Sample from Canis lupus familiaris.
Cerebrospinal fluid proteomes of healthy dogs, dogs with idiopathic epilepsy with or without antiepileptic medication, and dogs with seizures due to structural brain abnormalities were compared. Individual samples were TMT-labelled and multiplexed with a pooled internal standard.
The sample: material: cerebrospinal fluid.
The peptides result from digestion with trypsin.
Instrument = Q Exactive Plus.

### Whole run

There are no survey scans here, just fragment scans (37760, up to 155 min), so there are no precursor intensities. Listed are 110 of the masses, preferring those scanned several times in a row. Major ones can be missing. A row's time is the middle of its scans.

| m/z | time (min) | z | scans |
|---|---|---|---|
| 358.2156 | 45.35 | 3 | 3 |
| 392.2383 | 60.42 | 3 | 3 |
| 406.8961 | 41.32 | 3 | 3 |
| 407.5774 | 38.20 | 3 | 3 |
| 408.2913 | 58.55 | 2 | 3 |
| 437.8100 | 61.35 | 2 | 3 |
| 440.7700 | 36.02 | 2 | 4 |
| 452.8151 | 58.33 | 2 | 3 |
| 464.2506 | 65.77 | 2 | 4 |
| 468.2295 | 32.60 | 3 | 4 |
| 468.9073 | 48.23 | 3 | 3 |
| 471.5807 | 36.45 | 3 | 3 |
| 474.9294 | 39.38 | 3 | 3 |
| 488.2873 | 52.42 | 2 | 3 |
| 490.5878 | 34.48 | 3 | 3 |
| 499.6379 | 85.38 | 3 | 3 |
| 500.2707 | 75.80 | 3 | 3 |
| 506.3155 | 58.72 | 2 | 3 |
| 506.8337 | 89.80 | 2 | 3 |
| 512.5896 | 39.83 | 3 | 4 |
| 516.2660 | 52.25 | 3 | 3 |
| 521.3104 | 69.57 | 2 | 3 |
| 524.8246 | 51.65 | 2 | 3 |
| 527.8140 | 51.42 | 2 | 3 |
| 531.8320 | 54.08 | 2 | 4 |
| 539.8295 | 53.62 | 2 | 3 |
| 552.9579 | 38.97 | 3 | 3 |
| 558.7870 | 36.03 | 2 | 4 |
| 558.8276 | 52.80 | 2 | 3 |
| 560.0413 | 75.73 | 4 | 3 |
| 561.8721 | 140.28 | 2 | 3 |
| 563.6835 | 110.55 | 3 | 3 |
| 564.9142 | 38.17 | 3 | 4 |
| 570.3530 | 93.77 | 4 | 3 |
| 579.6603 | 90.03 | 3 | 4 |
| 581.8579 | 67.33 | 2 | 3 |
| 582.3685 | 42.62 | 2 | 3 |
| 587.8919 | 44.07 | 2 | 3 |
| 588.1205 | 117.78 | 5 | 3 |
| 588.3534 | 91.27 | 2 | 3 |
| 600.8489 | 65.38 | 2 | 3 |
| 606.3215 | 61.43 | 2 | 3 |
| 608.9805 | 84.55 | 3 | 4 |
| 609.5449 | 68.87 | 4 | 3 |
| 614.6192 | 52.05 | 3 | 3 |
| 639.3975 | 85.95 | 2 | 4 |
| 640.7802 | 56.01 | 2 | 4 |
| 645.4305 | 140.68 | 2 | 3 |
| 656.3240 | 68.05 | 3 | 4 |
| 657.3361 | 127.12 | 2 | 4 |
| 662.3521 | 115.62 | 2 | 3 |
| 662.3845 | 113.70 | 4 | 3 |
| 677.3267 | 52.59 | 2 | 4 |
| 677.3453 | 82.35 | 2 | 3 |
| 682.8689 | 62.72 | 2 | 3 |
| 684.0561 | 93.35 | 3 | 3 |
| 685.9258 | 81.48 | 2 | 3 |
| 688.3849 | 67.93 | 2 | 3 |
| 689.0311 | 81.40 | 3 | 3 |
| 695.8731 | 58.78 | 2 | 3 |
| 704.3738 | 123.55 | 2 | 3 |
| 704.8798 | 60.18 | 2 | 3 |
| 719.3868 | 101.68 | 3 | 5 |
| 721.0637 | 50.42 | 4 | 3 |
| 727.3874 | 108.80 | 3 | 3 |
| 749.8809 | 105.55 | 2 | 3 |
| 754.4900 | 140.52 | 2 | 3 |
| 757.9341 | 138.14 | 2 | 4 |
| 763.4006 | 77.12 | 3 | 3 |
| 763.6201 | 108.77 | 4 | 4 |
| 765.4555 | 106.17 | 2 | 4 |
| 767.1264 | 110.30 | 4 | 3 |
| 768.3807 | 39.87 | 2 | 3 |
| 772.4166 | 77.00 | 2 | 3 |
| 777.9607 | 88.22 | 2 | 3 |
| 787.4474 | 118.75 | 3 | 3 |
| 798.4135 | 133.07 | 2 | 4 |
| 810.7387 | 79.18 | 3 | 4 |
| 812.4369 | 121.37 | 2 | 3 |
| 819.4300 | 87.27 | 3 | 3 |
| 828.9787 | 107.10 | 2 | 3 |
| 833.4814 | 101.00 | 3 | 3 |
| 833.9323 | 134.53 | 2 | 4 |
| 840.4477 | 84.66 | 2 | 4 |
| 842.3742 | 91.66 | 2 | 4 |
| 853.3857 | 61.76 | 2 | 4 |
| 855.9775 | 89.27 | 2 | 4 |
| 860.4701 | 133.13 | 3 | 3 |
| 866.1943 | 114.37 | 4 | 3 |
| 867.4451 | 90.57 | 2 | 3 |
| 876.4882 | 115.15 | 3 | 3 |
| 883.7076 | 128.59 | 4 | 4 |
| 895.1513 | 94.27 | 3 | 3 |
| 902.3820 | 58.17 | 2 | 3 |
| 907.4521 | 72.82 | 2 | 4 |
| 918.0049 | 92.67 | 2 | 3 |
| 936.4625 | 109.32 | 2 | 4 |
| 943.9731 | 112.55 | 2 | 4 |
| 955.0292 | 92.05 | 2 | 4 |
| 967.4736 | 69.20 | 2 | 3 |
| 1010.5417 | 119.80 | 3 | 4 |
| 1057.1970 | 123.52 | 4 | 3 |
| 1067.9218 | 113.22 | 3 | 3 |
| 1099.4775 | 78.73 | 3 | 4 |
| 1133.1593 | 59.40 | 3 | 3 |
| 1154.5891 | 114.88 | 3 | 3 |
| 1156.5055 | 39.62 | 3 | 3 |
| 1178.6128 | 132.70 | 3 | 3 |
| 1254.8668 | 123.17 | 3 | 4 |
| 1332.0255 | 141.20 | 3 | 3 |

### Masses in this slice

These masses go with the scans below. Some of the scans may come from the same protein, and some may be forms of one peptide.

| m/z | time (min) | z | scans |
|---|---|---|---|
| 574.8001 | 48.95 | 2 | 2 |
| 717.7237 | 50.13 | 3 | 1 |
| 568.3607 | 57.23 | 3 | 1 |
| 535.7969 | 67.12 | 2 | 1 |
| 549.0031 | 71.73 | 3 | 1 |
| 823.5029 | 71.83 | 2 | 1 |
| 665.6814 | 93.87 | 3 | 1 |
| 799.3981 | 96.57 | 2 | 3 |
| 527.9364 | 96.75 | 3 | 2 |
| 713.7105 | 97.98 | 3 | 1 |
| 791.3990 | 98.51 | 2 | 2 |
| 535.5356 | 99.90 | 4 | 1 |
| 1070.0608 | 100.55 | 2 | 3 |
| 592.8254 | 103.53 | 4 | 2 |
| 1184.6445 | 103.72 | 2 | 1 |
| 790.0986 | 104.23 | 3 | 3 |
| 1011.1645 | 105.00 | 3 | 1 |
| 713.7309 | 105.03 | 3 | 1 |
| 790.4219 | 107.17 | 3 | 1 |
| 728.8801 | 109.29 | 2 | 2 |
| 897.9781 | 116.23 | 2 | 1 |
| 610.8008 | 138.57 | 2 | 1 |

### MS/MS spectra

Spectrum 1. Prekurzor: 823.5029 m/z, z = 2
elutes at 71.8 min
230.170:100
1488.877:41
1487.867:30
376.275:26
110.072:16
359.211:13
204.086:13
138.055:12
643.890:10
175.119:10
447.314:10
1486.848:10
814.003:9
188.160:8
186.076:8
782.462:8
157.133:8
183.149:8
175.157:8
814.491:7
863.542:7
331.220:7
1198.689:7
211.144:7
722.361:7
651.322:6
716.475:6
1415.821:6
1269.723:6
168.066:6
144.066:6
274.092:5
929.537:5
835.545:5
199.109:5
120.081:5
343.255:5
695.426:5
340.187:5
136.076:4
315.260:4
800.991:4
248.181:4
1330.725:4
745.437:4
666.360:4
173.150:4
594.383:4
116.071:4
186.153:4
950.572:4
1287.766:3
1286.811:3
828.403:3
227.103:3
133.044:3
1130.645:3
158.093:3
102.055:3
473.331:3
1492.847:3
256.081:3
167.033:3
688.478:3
Peaks accounted for: 102.055 = imm. E | 120.081 = imm. F | 230.170 = whole tag | 331.220 = a1 | 359.211 = b1 | 376.275 = y1 | 447.314 = y2 | 594.383 = y3 | 643.890 = y7++ | 688.478 = a2 | 695.426 = y4 | 716.475 = b2 | 782.462 = y5 | 814.003 = prec-H2O++ | 814.491 = prec-NH3++ | 835.545 = a3 | 863.542 = b3 | 929.537 = y6 | 950.572 = b4 | 1198.689 = b6 | 1269.723 = b7 | 1286.811 = y7
Top hit: (tmt)-EK(tmt)FSTFAK(tmt) selected as M+1
Match confidence: 0.99
Alternatives: -

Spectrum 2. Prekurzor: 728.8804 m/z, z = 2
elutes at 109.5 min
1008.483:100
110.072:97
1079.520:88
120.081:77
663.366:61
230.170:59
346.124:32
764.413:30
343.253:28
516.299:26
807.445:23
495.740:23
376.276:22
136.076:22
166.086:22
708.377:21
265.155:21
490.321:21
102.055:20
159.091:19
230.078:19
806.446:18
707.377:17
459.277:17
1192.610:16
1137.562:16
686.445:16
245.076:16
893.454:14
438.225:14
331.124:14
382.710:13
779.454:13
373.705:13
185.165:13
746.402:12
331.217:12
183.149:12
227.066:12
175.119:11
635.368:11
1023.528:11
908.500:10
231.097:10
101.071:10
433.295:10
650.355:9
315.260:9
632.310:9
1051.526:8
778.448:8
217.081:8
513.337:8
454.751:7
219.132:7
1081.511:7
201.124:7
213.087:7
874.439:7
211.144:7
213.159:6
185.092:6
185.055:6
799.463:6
Peaks accounted for: 101.071 = imm. Q | 102.055 = imm. E | 120.081 = imm. F | 166.086 = y1 | 230.170 = whole tag | 265.155 = y2 | 331.217 = b1 | 346.124 = TED internal | 459.277 = b2 | 516.299 = b3 | 635.368 = a4 | 663.366 = b4 | 746.402 = b5-H2O | 764.413 = b5 | 893.454 = b6 | 1008.483 = b7 | 1051.526 = a8 | 1079.520 = b8 | 1192.610 = b9
Top hit: (tmt)-TQGFTEDAIVF
Match confidence: 0.99
Alternatives: -

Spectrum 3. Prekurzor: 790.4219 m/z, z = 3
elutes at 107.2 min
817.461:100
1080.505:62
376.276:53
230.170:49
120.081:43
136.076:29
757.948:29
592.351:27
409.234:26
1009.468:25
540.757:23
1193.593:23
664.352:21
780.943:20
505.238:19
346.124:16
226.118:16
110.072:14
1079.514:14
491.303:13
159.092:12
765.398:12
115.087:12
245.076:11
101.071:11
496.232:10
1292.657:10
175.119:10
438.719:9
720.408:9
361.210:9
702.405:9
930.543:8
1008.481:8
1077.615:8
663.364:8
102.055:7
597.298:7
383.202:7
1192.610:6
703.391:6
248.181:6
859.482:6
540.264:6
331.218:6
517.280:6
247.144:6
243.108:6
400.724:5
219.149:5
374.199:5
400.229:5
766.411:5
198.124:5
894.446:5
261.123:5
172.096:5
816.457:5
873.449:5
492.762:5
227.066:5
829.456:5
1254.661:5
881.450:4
Peaks accounted for: 101.071 = imm. Q | 102.055 = imm. E | 120.081 = imm. F | 198.124 = PQ-CO internal | 219.149 = VF-CO internal | 226.118 = PQ internal | 227.066 = ED-H2O internal | 230.170 = whole tag | 245.076 = ED internal | 247.144 = VF internal | 331.218 = b1 | 346.124 = TED internal | 376.276 = y1 | 400.229 = y5-H2O++ | 400.724 = y5-NH3++ | 409.234 = y5++ | 491.303 = y2 | 517.280 = b3 | 592.351 = y3 | 664.352 = b4 | 702.405 = y4-H2O | 720.408 = y4 | 765.398 = b5 | 817.461 = y5 | 894.446 = b6 | 930.543 = y6 | 1009.468 = b7 | 1077.615 = y7 | 1080.505 = b8 | 1193.593 = b9 | 1292.657 = b10
Top hit: (tmt)-TQ(deam)GFTEDAIVFLPQTDK(tmt)
Match confidence: 0.90
Alternatives: -

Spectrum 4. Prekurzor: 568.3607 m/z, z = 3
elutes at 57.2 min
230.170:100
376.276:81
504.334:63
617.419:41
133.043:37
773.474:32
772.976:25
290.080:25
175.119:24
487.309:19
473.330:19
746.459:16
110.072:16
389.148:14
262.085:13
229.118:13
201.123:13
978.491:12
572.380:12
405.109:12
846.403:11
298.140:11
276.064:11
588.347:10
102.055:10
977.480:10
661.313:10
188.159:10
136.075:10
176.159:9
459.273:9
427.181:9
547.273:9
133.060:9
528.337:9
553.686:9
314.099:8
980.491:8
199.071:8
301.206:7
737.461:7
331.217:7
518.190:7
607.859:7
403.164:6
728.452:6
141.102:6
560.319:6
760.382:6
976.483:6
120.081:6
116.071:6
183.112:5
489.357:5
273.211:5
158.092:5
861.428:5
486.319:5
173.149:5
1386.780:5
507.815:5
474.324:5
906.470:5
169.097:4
Peaks accounted for: 102.055 = imm. E | 230.170 = whole tag | 331.217 = b1 | 376.276 = y1 | 459.273 = b2 | 489.357 = y2 | 507.815 = b5++ | 560.319 = b3 | 572.380 = y6++ | 607.859 = b7++
Top hit: (tmt)-TQTPK(tmt)AEIK(tmt)
Match confidence: 0.90
Alternatives: -

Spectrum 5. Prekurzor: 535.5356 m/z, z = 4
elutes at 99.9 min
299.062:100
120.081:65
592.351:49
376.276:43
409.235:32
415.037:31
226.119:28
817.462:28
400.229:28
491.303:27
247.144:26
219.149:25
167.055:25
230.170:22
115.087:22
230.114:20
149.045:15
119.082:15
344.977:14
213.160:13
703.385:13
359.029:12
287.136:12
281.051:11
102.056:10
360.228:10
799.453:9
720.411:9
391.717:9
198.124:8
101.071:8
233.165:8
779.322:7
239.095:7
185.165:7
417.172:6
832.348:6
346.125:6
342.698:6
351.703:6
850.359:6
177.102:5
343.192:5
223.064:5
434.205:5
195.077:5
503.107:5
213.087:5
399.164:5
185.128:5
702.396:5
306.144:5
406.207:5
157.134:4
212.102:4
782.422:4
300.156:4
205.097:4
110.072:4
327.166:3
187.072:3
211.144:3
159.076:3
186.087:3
Relative to scan 3, this peptide measures about 230.13 Da lighter. Shared peaks include that scan's y1, y2, y3, y4, y5 and y5++. Moved by the same mass: scan 3's b7 to 779.322, b8 to 850.359.
Peaks accounted for: 101.071 = imm. Q | 102.056 = imm. E | 120.081 = imm. F | 157.134 = AI-CO internal | 159.076 = DA-CO internal | 177.102 = GF-CO internal | 185.128 = AI internal | 185.165 = IV-CO internal | 186.087 = QG internal | 187.072 = DA internal | 198.124 = PQ-CO internal | 205.097 = GF internal | 211.144 = LP internal | 212.102 = b2-H2O | 213.087 = b2-NH3 | 213.160 = IV internal | 219.149 = VF-CO internal | 226.119 = PQ internal | 230.114 = b2 | 230.170 = whole tag | 247.144 = VF internal | 287.136 = b3 | 300.156 = DAI internal | 306.144 = GFT internal | 327.166 = PQT internal | 346.125 = TED internal | 351.703 = y4-H2O++ | 360.228 = IVF internal | 376.276 = y1 | 400.229 = y5-H2O++ | 406.207 = a4 | 409.235 = y5++ | 434.205 = b4 | 491.303 = y2 | 592.351 = y3 | 702.396 = y4-H2O | 703.385 = y4-NH3 | 720.411 = y4 | 779.322 = b7 | 799.453 = y5-H2O | 817.462 = y5 | 832.348 = b8-H2O | 850.359 = b8
Top hit: TQGFTEDAIVFLPQTDK(tmt)
Match confidence: 0.99
Alternatives: -

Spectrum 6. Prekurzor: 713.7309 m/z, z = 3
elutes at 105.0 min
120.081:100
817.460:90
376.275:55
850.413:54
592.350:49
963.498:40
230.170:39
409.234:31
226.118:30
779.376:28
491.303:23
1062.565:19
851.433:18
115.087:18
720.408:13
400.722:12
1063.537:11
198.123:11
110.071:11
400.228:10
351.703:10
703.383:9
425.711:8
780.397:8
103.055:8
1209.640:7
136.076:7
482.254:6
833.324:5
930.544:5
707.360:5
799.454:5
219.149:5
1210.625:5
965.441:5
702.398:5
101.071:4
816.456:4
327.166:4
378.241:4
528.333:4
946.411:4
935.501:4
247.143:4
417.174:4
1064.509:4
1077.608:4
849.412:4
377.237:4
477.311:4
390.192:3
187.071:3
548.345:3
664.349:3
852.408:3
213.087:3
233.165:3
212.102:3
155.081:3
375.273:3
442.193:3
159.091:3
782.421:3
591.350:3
Same neutral mass as scan 5, at another charge, but 5 min later. A modification may sit on another residue here, which would move the fragments between the two sites. The peaks in common include that scan's y1, y2, y3, y4, y5 and y5++.
Peaks accounted for: 101.071 = imm. Q | 120.081 = imm. F | 187.071 = DA internal | 198.123 = PQ-CO internal | 219.149 = VF-CO internal | 226.118 = PQ internal | 230.170 = whole tag | 247.143 = VF internal | 327.166 = PQT internal | 351.703 = y4-H2O++ | 376.275 = y1 | 400.228 = y5-H2O++ | 400.722 = y5-NH3++ | 409.234 = y5++ | 442.193 = PQTD internal | 491.303 = y2 | 592.350 = y3 | 664.349 = b4 | 702.398 = y4-H2O | 703.383 = y4-NH3 | 720.408 = y4 | 779.376 = b5 | 799.454 = y5-H2O | 817.460 = y5 | 850.413 = b6 | 930.544 = y6 | 935.501 = a7 | 963.498 = b7 | 1062.565 = b8 | 1077.608 = y7 | 1209.640 = b9
Top hit: (tmt)-GFTEDAIVFLPQTDK(tmt)
Match confidence: 0.99
Alternatives: -

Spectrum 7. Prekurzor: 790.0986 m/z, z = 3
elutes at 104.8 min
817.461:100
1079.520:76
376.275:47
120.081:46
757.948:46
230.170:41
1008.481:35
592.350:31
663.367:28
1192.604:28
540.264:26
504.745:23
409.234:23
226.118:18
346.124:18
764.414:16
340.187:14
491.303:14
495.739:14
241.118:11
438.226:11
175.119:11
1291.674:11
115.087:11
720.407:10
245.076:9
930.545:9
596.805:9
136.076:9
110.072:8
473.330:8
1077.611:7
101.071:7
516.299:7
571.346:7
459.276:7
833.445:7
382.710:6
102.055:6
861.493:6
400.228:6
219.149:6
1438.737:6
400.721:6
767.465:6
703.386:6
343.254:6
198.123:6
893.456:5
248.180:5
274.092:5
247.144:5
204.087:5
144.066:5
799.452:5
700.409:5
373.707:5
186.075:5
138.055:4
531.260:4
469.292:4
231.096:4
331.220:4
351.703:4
Compared with scan 5, the neutral mass is about 229.16 Da heavier. The peaks in common include scan 5's y1, y2, y3, y4, y5 and y5++. Shifted by that mass: scan 5's b2 to 459.276, b3 to 516.299, b4 to 663.367, b7 to 1008.481, b8 to 1079.520.
Peaks accounted for: 101.071 = imm. Q | 102.055 = imm. E | 120.081 = imm. F | 198.123 = PQ-CO internal | 219.149 = VF-CO internal | 226.118 = PQ internal | 230.170 = whole tag | 231.096 = TE internal | 245.076 = ED internal | 247.144 = VF internal | 331.220 = b1 | 346.124 = TED internal | 351.703 = y4-H2O++ | 376.275 = y1 | 400.228 = y5-H2O++ | 400.721 = y5-NH3++ | 409.234 = y5++ | 459.276 = b2 | 491.303 = y2 | 516.299 = b3 | 592.350 = y3 | 663.367 = b4 | 703.386 = y4-NH3 | 720.407 = y4 | 764.414 = b5 | 799.452 = y5-H2O | 817.461 = y5 | 893.456 = b6 | 930.545 = y6 | 1008.481 = b7 | 1077.611 = y7 | 1079.520 = b8 | 1192.604 = b9 | 1291.674 = b10 | 1438.737 = b11
Top hit: (tmt)-TQGFTEDAIVFLPQTDK(tmt)
Match confidence: 0.99
Alternatives: -

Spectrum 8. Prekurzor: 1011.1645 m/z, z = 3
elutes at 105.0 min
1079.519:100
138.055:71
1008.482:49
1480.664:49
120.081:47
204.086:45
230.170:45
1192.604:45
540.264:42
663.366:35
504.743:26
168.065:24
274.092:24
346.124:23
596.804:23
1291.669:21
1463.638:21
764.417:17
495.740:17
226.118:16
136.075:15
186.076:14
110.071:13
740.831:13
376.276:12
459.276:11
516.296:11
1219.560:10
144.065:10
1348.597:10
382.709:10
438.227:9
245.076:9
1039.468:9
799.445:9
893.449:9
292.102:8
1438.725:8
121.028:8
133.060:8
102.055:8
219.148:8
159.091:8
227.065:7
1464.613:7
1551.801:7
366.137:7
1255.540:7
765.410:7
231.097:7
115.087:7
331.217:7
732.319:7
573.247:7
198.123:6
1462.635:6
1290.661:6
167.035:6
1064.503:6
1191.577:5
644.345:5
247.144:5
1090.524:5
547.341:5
Against scan 7, this peptide measures about 663.20 Da heavier. Shared peaks include scan 7's b4, b5, b6, b7, b8, b9, b10 and b11. Moved by the same mass, divided by the ion's charge: that scan's y1 to 1039.468 (y6 here), y3 to 1255.540 (y8 here), y5 to 1480.664 (y10 here), y5++ to 740.831 (y10++ here).
Peaks accounted for: 102.055 = imm. E | 120.081 = imm. F | 133.060 = y1 | 198.123 = PQ-CO internal | 219.148 = VF-CO internal | 226.118 = PQ internal | 230.170 = whole tag | 231.097 = TE internal | 245.076 = y2-NH3 | 247.144 = VF internal | 331.217 = b1 | 346.124 = TED internal | 459.276 = b2 | 516.296 = b3 | 663.366 = b4 | 732.319 = y10-NH3++ | 740.831 = y10++ | 764.417 = b5 | 799.445 = PQTDK(tmt) internal | 893.449 = b6 | 1008.482 = b7 | 1039.468 = y6 | 1079.519 = b8 | 1192.604 = b9 | 1255.540 = y8 | 1291.669 = b10 | 1438.725 = b11 | 1462.635 = y10-H2O | 1463.638 = y10-NH3 | 1480.664 = y10 | 1551.801 = b12
Top hit: (tmt)-TQGFTEDAIVFLPQTDK(tmt)C(cam)MEEN
Match confidence: 0.99
Alternatives: -

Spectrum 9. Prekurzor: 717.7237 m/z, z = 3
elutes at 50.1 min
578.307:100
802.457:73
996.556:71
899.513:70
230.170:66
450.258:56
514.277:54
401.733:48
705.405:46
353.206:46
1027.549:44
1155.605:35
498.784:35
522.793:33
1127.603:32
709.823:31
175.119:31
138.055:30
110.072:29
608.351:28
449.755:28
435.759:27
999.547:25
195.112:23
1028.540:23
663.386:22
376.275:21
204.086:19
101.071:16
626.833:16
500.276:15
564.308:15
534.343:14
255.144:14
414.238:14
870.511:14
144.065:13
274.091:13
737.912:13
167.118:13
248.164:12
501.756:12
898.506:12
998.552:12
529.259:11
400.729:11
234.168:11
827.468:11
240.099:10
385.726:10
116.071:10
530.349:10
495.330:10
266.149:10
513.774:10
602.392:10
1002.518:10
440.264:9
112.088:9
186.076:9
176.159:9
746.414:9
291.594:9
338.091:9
Peaks accounted for: 101.071 = imm. Q | 112.088 = imm. R-NH3 | 167.118 = PP-CO internal | 175.119 = y1 | 195.112 = PP internal | 230.170 = whole tag | 255.144 = y2-NH3 | 266.149 = PPA internal | 353.206 = y7++ | 385.726 = b7++ | 401.733 = y8++ | 414.238 = b8++ | 440.264 = y4 | 449.755 = b9++ | 450.258 = y9++ | 498.784 = y10++ | 514.277 = b10++ | 578.307 = b11++ | 608.351 = y6 | 626.833 = b12++ | 705.405 = y7 | 802.457 = y8 | 827.468 = b8 | 870.511 = a9 | 898.506 = b9 | 899.513 = y9 | 996.556 = y10 | 999.547 = a10 | 1027.549 = b10 | 1155.605 = b11
Top hit: (tmt)-RGGAAAGGAEQPPPPPAPAPR
Match confidence: 0.99
Alternatives: -

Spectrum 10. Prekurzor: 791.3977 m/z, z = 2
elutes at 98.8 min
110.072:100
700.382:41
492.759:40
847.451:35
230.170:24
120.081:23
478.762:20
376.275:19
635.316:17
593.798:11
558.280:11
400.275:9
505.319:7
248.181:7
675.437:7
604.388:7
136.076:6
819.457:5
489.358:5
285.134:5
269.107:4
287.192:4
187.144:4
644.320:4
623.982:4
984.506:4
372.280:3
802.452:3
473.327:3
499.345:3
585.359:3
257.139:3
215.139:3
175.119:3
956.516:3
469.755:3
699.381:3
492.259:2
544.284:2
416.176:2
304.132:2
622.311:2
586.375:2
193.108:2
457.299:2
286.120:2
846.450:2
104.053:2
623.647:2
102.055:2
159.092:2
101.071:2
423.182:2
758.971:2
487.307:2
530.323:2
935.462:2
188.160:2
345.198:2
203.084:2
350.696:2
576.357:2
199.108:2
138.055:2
Peaks accounted for: 101.071 = imm. Q | 104.053 = imm. M | 110.072 = imm. H | 120.081 = imm. F | 136.076 = imm. Y | 187.144 = TL-CO internal | 203.084 = MA internal | 215.139 = TL internal | 230.170 = whole tag | 257.139 = FH-CO internal | 269.107 = HM internal | 285.134 = FH internal | 286.120 = MAT-H2O internal | 287.192 = b1 | 304.132 = MAT internal | 372.280 = a2 | 400.275 = b2 | 416.176 = FHM internal | 457.299 = b3 | 492.759 = b7++ | 558.280 = b8++ | 585.359 = b4 | 593.798 = b9++ | 635.316 = b10-H2O++ | 644.320 = b10++ | 700.382 = b5 | 819.457 = a6 | 847.451 = b6 | 956.516 = a7 | 984.506 = b7
Top hit: (tmt)-GLGQDFHMATLY
Match confidence: 0.99
Alternatives: -

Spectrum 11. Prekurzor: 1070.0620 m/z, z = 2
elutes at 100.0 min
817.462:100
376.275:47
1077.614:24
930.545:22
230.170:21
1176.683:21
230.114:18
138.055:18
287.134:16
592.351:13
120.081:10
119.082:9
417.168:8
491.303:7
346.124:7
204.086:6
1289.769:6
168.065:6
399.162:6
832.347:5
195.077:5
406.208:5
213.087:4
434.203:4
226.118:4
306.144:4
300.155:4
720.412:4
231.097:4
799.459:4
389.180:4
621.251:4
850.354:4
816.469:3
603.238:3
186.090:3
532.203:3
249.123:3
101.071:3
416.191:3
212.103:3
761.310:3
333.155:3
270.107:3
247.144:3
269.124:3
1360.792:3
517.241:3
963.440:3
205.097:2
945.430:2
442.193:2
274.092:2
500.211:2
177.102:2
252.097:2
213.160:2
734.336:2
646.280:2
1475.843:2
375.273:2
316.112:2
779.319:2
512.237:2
The same neutral mass as scan 5, in a different charge state and at about the same time. Recurring here: scan 5's b4, b7, b8, y1, y2, y3, y4 and y5.
Peaks accounted for: 101.071 = imm. Q | 120.081 = imm. F | 177.102 = GF-CO internal | 205.097 = GF internal | 212.103 = b2-H2O | 213.087 = b2-NH3 | 213.160 = IV internal | 226.118 = PQ internal | 230.114 = b2 | 230.170 = whole tag | 231.097 = TE internal | 247.144 = VF internal | 249.123 = FT internal | 269.124 = b3-H2O | 270.107 = b3-NH3 | 287.134 = b3 | 300.155 = DAI internal | 306.144 = GFT internal | 316.112 = EDA internal | 333.155 = QGF internal | 346.124 = TED internal | 376.275 = y1 | 406.208 = a4 | 416.191 = b4-H2O | 434.203 = b4 | 442.193 = PQTD internal | 491.303 = y2 | 517.241 = b5-H2O | 592.351 = y3 | 646.280 = b6-H2O | 720.412 = y4 | 761.310 = b7-H2O | 779.319 = b7 | 799.459 = y5-H2O | 817.462 = y5 | 832.347 = b8-H2O | 850.354 = b8 | 930.545 = y6 | 945.430 = b9-H2O | 963.440 = b9 | 1077.614 = y7 | 1176.683 = y8 | 1289.769 = y9 | 1360.792 = y10 | 1475.843 = y11
Top hit: TQGFTEDAIVFLPQTDK(tmt)
Match confidence: 0.99
Alternatives: -

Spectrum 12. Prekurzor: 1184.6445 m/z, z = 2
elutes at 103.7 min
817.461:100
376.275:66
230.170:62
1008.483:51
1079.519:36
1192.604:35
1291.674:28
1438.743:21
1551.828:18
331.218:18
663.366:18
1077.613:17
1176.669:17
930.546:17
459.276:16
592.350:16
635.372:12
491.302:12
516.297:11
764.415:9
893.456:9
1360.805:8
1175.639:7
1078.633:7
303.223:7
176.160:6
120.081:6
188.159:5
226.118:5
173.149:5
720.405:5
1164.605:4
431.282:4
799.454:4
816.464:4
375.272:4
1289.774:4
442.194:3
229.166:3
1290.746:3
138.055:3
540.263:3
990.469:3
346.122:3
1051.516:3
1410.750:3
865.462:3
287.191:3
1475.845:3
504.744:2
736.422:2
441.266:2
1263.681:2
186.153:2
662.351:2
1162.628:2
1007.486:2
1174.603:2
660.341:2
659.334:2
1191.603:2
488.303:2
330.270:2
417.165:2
Same neutral mass as scan 7, in a different charge state. Shared peaks include scan 7's b11, y1, y2, y3, y4, y5, y6 and y7.
Peaks accounted for: 120.081 = imm. F | 226.118 = PQ internal | 230.170 = whole tag | 303.223 = a1 | 331.218 = b1 | 346.122 = TED internal | 376.275 = y1 | 417.165 = TEDA internal | 431.282 = a2 | 441.266 = b2-H2O | 442.194 = PQTD internal | 459.276 = b2 | 488.303 = a3 | 491.302 = y2 | 516.297 = b3 | 592.350 = y3 | 635.372 = a4 | 663.366 = b4 | 720.405 = y4 | 736.422 = a5 | 764.415 = b5 | 799.454 = y5-H2O | 817.461 = y5 | 865.462 = a6 | 893.456 = b6 | 930.546 = y6 | 990.469 = b7-H2O | 1008.483 = b7 | 1077.613 = y7 | 1079.519 = b8 | 1164.605 = a9 | 1174.603 = b9-H2O | 1175.639 = prec-H2O++ | 1192.604 = b9 | 1263.681 = a10 | 1289.774 = y9 | 1291.674 = b10 | 1360.805 = y10 | 1410.750 = a11 | 1438.743 = b11 | 1551.828 = b12
Top hit: (tmt)-TQGFTEDAIVFLPQTDK(tmt)
Match confidence: 0.99
Alternatives: -

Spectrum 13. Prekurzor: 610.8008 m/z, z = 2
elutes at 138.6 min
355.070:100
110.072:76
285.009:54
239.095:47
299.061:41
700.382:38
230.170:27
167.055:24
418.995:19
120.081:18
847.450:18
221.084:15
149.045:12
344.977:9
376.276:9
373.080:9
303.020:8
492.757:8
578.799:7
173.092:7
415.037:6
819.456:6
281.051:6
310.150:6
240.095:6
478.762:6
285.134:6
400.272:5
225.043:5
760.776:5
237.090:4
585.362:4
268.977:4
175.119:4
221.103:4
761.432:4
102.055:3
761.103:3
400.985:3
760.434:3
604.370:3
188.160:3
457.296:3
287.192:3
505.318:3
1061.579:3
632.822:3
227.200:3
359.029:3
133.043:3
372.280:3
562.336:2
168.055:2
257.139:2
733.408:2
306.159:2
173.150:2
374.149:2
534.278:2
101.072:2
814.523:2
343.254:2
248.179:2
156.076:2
Against scan 10, this peptide measures about 361.19 Da lighter. Recurring here: that scan's b1, b2, b3, b5, b6 and b7++.
Peaks accounted for: 101.072 = imm. Q | 110.072 = imm. H | 120.081 = imm. F | 173.092 = y2-CH4SO | 230.170 = whole tag | 237.090 = y2 | 287.192 = b1 | 310.150 = y3-CH4SO | 372.280 = a2 | 374.149 = y3 | 400.272 = b2 | 457.296 = b3 | 492.757 = b7++ | 578.799 = prec-CH4SO++ | 700.382 = b5 | 819.456 = a6 | 847.450 = b6
Top hit: (tmt)-GLGQDFHM(ox)A
Match confidence: 0.80
Alternatives: something else (prob. 0.20)

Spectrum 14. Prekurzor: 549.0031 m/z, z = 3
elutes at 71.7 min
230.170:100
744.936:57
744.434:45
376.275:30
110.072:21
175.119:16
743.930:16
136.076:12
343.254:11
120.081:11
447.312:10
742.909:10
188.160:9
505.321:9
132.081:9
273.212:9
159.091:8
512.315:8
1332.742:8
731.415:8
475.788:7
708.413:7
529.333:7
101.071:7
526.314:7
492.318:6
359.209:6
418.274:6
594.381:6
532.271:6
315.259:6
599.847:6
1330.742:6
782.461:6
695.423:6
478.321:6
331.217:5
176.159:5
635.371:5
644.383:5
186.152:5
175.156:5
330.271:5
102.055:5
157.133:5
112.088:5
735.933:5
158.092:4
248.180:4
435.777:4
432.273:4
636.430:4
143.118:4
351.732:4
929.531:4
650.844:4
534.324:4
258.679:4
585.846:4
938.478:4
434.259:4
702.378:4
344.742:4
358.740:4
Peaks accounted for: 102.055 = imm. E | 120.081 = imm. F | 230.170 = whole tag | 331.217 = a1 | 358.740 = b2++ | 359.209 = b1 | 376.275 = y1 | 432.273 = b3++ | 447.312 = y2 | 475.788 = b4++ | 526.314 = b5++ | 594.381 = y3 | 599.847 = b6++ | 635.371 = b7++ | 695.423 = y4 | 782.461 = y5 | 929.531 = y6
Top hit: (tmt)-EK(tmt)FSTFAK(tmt)
Match confidence: 0.99
Alternatives: -

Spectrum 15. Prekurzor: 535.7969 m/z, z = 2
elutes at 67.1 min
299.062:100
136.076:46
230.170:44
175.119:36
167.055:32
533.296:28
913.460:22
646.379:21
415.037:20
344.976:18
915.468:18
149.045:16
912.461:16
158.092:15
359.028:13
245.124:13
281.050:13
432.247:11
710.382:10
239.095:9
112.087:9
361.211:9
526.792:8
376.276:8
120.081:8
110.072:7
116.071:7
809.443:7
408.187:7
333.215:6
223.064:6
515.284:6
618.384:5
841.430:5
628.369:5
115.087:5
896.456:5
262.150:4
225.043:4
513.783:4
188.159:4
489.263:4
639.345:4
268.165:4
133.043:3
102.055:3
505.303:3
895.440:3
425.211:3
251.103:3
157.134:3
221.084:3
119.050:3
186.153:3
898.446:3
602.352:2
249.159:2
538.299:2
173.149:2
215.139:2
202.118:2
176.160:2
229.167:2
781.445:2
Peaks accounted for: 112.087 = imm. R-NH3 | 136.076 = imm. Y | 158.092 = y1-NH3 | 175.119 = y1 | 230.170 = whole tag | 245.124 = y2-NH3 | 262.150 = y2 | 333.215 = a1 | 361.211 = b1 | 408.187 = y3-NH3 | 425.211 = y3 | 432.247 = b2 | 505.303 = a3 | 515.284 = b3-H2O | 526.792 = prec-H2O++ | 533.296 = b3 | 538.299 = y4 | 618.384 = a4 | 628.369 = b4-H2O | 639.345 = y5 | 646.379 = b4 | 710.382 = y6 | 781.445 = a5 | 809.443 = b5
Top hit: (tmt)-MATLYSR
Match confidence: 0.99
Alternatives: -

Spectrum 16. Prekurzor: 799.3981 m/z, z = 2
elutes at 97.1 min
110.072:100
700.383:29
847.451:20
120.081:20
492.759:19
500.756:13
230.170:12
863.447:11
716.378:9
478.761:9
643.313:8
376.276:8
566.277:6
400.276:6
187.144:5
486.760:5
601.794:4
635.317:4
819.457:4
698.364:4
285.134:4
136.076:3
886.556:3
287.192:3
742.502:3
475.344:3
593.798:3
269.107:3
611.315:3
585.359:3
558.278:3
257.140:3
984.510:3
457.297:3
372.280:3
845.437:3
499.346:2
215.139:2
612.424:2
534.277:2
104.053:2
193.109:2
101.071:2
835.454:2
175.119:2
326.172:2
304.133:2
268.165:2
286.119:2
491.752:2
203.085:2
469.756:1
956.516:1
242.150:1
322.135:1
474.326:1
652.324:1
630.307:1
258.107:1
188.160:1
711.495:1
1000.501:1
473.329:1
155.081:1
Relative to scan 10, this peptide measures about 16.00 Da heavier. Recurring here: scan 10's b1, b2, b3, b4, b5, b6, b7 and b7++. Shifted by that mass, divided by the ion's charge: that scan's b8++ to 566.277, b9++ to 601.794, b10++ to 652.324.
Peaks accounted for: 101.071 = imm. Q | 104.053 = imm. M | 110.072 = imm. H | 120.081 = imm. F | 136.076 = imm. Y | 187.144 = TL-CO internal | 215.139 = TL internal | 230.170 = whole tag | 257.140 = FH-CO internal | 285.134 = FH internal | 287.192 = b1 | 372.280 = a2 | 400.276 = b2 | 457.297 = b3 | 492.759 = b7++ | 566.277 = b8++ | 585.359 = b4 | 601.794 = b9++ | 643.313 = b10-H2O++ | 652.324 = b10++ | 700.383 = b5 | 819.457 = a6 | 847.451 = b6 | 956.516 = a7 | 984.510 = b7
Top hit: (tmt)-GLGQDFHM(ox)ATLY
Match confidence: 0.95
Alternatives: (tmt)-GLGQDFH(ox)MATLY (prob. 0.05)

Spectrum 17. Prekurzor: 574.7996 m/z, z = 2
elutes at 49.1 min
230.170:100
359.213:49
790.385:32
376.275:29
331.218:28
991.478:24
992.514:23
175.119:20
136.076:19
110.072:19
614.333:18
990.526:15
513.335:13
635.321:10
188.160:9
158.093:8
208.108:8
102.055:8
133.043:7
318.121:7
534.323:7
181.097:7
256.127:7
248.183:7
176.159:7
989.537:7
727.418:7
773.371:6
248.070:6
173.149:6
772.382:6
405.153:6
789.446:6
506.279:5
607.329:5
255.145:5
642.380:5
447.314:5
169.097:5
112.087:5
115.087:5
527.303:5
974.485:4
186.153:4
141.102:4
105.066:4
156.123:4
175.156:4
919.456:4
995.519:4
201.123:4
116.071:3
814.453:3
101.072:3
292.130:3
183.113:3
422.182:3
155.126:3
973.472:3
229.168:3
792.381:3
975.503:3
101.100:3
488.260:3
Peaks accounted for: 102.055 = imm. E | 112.087 = imm. R-NH3 | 133.043 = imm. C(cam) | 158.093 = y1-NH3 | 175.119 = y1 | 230.170 = whole tag | 256.127 = PAS internal | 318.121 = y2-NH3 | 331.218 = a1 | 359.213 = b1 | 405.153 = y3-NH3 | 422.182 = y3 | 527.303 = b3 | 614.333 = b4 | 727.418 = b5 | 772.382 = y7-H2O | 773.371 = y7-NH3 | 790.385 = y7 | 814.453 = b6 | 974.485 = b7
Top hit: (tmt)-EPASISC(cam)R
Match confidence: 0.99
Alternatives: -

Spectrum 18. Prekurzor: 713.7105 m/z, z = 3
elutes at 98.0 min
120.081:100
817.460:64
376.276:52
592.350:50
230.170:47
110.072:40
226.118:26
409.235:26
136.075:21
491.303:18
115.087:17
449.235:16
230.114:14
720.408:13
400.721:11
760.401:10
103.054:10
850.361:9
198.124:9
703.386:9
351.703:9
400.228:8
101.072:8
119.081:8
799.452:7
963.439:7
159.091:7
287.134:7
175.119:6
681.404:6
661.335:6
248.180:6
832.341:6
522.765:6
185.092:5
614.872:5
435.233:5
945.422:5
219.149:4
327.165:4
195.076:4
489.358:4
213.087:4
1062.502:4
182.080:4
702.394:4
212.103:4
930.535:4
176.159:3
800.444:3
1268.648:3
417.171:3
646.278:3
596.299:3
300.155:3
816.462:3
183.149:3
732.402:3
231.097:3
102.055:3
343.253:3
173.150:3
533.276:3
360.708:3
The same neutral mass as scan 11, in a different charge state, but 2 min earlier. The peaks in common include scan 11's b3, b8, b9, y1, y2, y3, y4 and y5.
Peaks accounted for: 101.072 = imm. Q | 102.055 = imm. E | 120.081 = imm. F | 198.124 = PQ-CO internal | 212.103 = b2-H2O | 213.087 = b2-NH3 | 226.118 = PQ internal | 230.114 = b2 | 230.170 = whole tag | 231.097 = TE internal | 287.134 = b3 | 300.155 = DAI internal | 327.165 = PQT internal | 351.703 = y4-H2O++ | 360.708 = y4++ | 376.276 = y1 | 400.228 = y5-H2O++ | 400.721 = y5-NH3++ | 409.235 = y5++ | 491.303 = y2 | 592.350 = y3 | 646.278 = b6-H2O | 702.394 = y4-H2O | 703.386 = y4-NH3 | 720.408 = y4 | 799.452 = y5-H2O | 817.460 = y5 | 832.341 = b8-H2O | 850.361 = b8 | 945.422 = b9-H2O | 963.439 = b9 | 1062.502 = b10
Top hit: TQGFTEDAIVFLPQTDK(tmt)
Match confidence: 0.99
Alternatives: -

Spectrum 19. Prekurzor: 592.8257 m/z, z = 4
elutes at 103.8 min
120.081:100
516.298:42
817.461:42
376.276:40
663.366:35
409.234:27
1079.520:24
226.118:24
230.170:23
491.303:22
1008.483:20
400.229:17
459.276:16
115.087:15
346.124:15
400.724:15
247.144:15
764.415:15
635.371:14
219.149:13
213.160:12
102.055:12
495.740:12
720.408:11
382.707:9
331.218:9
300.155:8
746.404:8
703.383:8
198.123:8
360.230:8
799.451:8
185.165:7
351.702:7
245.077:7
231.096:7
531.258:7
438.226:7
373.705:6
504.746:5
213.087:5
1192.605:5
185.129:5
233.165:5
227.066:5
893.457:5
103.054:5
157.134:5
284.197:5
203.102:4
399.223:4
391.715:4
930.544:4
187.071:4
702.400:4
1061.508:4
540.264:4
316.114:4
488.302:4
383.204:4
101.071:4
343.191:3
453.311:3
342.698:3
Same neutral mass as scan 7, in a different charge state. Recurring here: scan 7's b8, b9, y1, y2, y4, y5, y5++ and y6.
Peaks accounted for: 101.071 = imm. Q | 102.055 = imm. E | 120.081 = imm. F | 157.134 = AI-CO internal | 185.129 = AI internal | 185.165 = IV-CO internal | 187.071 = DA internal | 198.123 = PQ-CO internal | 203.102 = TE-CO internal | 213.087 = TE-H2O internal | 213.160 = IV internal | 219.149 = VF-CO internal | 226.118 = PQ internal | 227.066 = ED-H2O internal | 230.170 = whole tag | 231.096 = TE internal | 245.077 = ED internal | 247.144 = VF internal | 284.197 = AIV internal | 300.155 = DAI internal | 316.114 = EDA internal | 331.218 = b1 | 346.124 = TED internal | 351.702 = y4-H2O++ | 360.230 = IVF internal | 376.276 = y1 | 399.223 = DAIV internal | 400.229 = y5-H2O++ | 400.724 = y5-NH3++ | 409.234 = y5++ | 459.276 = b2 | 488.302 = a3 | 491.303 = y2 | 516.298 = b3 | 635.371 = a4 | 663.366 = b4 | 702.400 = y4-H2O | 703.383 = y4-NH3 | 720.408 = y4 | 746.404 = b5-H2O | 764.415 = b5 | 799.451 = y5-H2O | 817.461 = y5 | 893.457 = b6 | 930.544 = y6 | 1008.483 = b7 | 1061.508 = b8-H2O | 1079.520 = b8 | 1192.605 = b9
Top hit: (tmt)-TQGFTEDAIVFLPQTDK(tmt)
Match confidence: 0.99
Alternatives: -

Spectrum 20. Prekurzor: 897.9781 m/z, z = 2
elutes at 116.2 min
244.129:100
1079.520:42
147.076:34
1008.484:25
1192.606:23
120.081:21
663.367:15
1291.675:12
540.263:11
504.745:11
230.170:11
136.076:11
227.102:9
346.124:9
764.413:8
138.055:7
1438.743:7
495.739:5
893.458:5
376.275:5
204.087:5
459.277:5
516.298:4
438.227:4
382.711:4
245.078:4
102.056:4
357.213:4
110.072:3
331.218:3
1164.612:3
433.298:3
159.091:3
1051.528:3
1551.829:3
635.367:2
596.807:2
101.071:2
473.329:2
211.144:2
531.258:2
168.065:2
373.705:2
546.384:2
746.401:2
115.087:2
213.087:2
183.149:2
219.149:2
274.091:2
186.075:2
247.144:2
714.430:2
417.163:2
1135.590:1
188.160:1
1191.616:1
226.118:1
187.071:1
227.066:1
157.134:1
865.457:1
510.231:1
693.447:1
Compared with scan 2, the neutral mass is about 338.20 Da heavier. Recurring here: scan 2's b2, b3, b4, b5, b6, b7, b8 and b9.
Peaks accounted for: 101.071 = imm. Q | 102.056 = imm. E | 120.081 = imm. F | 147.076 = y1 | 183.149 = LP-CO internal | 187.071 = DA internal | 211.144 = LP internal | 219.149 = VF-CO internal | 226.118 = y2-H2O | 227.066 = ED-H2O internal | 227.102 = y2-NH3 | 230.170 = whole tag | 244.129 = y2 | 245.078 = ED internal | 247.144 = VF internal | 331.218 = b1 | 346.124 = TED internal | 357.213 = y3 | 417.163 = TEDA internal | 459.277 = b2 | 516.298 = b3 | 635.367 = a4 | 663.367 = b4 | 746.401 = b5-H2O | 764.413 = b5 | 865.457 = a6 | 893.458 = b6 | 1008.484 = b7 | 1051.528 = a8 | 1079.520 = b8 | 1164.612 = a9 | 1192.606 = b9 | 1291.675 = b10 | 1438.743 = b11 | 1551.829 = b12
Top hit: (tmt)-TQGFTEDAIVFLPQ
Match confidence: 0.99
Alternatives: -

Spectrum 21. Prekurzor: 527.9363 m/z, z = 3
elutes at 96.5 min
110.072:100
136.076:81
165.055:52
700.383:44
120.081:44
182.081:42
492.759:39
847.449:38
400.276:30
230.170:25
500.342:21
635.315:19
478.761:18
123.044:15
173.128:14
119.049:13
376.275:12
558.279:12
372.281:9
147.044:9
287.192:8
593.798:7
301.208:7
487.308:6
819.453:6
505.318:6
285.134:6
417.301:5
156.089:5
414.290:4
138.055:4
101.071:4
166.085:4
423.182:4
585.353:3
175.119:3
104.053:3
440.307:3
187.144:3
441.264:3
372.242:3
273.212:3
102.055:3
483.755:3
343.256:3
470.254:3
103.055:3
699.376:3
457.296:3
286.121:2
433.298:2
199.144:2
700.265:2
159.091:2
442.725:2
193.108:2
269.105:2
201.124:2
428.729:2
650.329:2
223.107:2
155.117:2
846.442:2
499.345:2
The same neutral mass as scan 10, at another charge, but 2 min earlier. The peaks in common include that scan's b2, b3, b4, b5, b6, b7++, b8++ and b9++.
Peaks accounted for: 101.071 = imm. Q | 104.053 = imm. M | 110.072 = imm. H | 120.081 = imm. F | 136.076 = imm. Y | 182.081 = y1 | 230.170 = whole tag | 269.105 = HM internal | 285.134 = FH internal | 287.192 = b1 | 372.281 = a2 | 400.276 = b2 | 457.296 = b3 | 483.755 = b7-H2O++ | 492.759 = b7++ | 558.279 = b8++ | 585.353 = b4 | 593.798 = b9++ | 635.315 = b10-H2O++ | 700.383 = b5 | 819.453 = a6 | 847.449 = b6
Top hit: (tmt)-GLGQDFHMATLY
Match confidence: 0.99
Alternatives: -

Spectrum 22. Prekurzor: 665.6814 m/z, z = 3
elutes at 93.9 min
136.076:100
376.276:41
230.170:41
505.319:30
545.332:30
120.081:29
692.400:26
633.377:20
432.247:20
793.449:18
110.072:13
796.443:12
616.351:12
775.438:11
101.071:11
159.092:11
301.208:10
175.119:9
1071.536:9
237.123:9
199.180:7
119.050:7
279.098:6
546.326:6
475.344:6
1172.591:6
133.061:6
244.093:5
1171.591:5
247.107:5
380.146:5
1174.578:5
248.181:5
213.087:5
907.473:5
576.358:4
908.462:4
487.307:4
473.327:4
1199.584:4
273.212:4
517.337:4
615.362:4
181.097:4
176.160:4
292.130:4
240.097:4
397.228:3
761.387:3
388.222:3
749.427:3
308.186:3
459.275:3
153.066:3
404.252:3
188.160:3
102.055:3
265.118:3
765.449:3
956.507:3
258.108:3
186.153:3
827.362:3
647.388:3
Peaks accounted for: 101.071 = imm. Q | 102.055 = imm. E | 120.081 = imm. F | 136.076 = imm. Y | 230.170 = whole tag | 237.123 = TY-CO internal | 240.097 = QE-H2O internal | 244.093 = DQ internal | 247.107 = TY-H2O internal | 258.108 = QE internal | 265.118 = TY internal | 273.212 = a1 | 279.098 = YD internal | 292.130 = QY internal | 301.208 = b1 | 308.186 = y3-H2O++ | 376.276 = y1 | 380.146 = TYD internal | 404.252 = a2 | 432.247 = b2 | 487.307 = y2-H2O | 505.319 = y2 | 517.337 = a3 | 545.332 = b3 | 615.362 = y3-H2O | 616.351 = y3-NH3 | 633.377 = y3 | 692.400 = b4 | 765.449 = a5 | 775.438 = b5-H2O | 793.449 = b5 | 796.443 = y4 | 907.473 = y5-NH3 | 956.507 = b6 | 1071.536 = b7
Top hit: (tmt)-AMLFTYDQYQEK(tmt)
Match confidence: 0.99
Alternatives: -

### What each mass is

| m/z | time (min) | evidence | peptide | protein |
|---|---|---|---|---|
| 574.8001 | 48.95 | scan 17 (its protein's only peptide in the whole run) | (tmt)-EPASISC(cam)R | Ig kappa chain V region GOM (P01618) (rests on one peptide) |
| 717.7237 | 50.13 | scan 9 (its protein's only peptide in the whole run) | (tmt)-RGGAAAGGAEQPPPPPAPAPR | XYLT1 (rests on one peptide) |
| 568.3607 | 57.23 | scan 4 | (tmt)-TQTPK(tmt)AEIK(tmt) | PTGDS |
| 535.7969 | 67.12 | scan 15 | (tmt)-MATLYSR | PTGDS |
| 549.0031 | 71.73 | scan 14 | (tmt)-EK(tmt)FSTFAK(tmt) | PTGDS |
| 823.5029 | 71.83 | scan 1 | (tmt)-EK(tmt)FSTFAK(tmt) selected as M+1 | PTGDS |
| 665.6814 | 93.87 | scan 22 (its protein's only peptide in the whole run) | (tmt)-AMLFTYDQYQEK(tmt) | ADIPOQ (rests on one peptide) |
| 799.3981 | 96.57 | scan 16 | (tmt)-GLGQDFHM(ox)ATLY (site uncertain) | PTGDS |
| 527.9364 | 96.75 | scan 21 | (tmt)-GLGQDFHMATLY | PTGDS |
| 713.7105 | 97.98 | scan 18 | TQGFTEDAIVFLPQTDK(tmt) | PTGDS |
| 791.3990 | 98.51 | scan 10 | (tmt)-GLGQDFHMATLY | PTGDS |
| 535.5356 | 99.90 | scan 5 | TQGFTEDAIVFLPQTDK(tmt) | PTGDS |
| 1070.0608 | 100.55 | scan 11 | TQGFTEDAIVFLPQTDK(tmt) | PTGDS |
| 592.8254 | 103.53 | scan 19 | (tmt)-TQGFTEDAIVFLPQTDK(tmt) | PTGDS |
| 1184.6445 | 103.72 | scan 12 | (tmt)-TQGFTEDAIVFLPQTDK(tmt) | PTGDS |
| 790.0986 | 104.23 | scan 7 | (tmt)-TQGFTEDAIVFLPQTDK(tmt) | PTGDS |
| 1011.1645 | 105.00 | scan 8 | (tmt)-TQGFTEDAIVFLPQTDK(tmt)C(cam)MEEN | PTGDS |
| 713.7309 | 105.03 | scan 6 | (tmt)-GFTEDAIVFLPQTDK(tmt) | PTGDS |
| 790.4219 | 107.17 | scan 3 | (tmt)-TQ(deam)GFTEDAIVFLPQTDK(tmt) | PTGDS |
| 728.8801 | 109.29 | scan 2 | (tmt)-TQGFTEDAIVF | PTGDS |
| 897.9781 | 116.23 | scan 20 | (tmt)-TQGFTEDAIVFLPQ | PTGDS |
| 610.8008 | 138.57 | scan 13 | (tmt)-GLGQDFHM(ox)A (uncertain) | PTGDS, if the peptide is right |

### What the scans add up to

- Scans 1, 2, 3, 4, 5, 6, 7, 8, 10, 11, 12, 14, 15, 16, 18, 19, 20 and 21: 9 peptides of Prostaglandin-H2 D-isomerase (PTGDS, Q9XS65). These scans cover residues 138-190 of its 191 residues. Scan 13 may belong here too.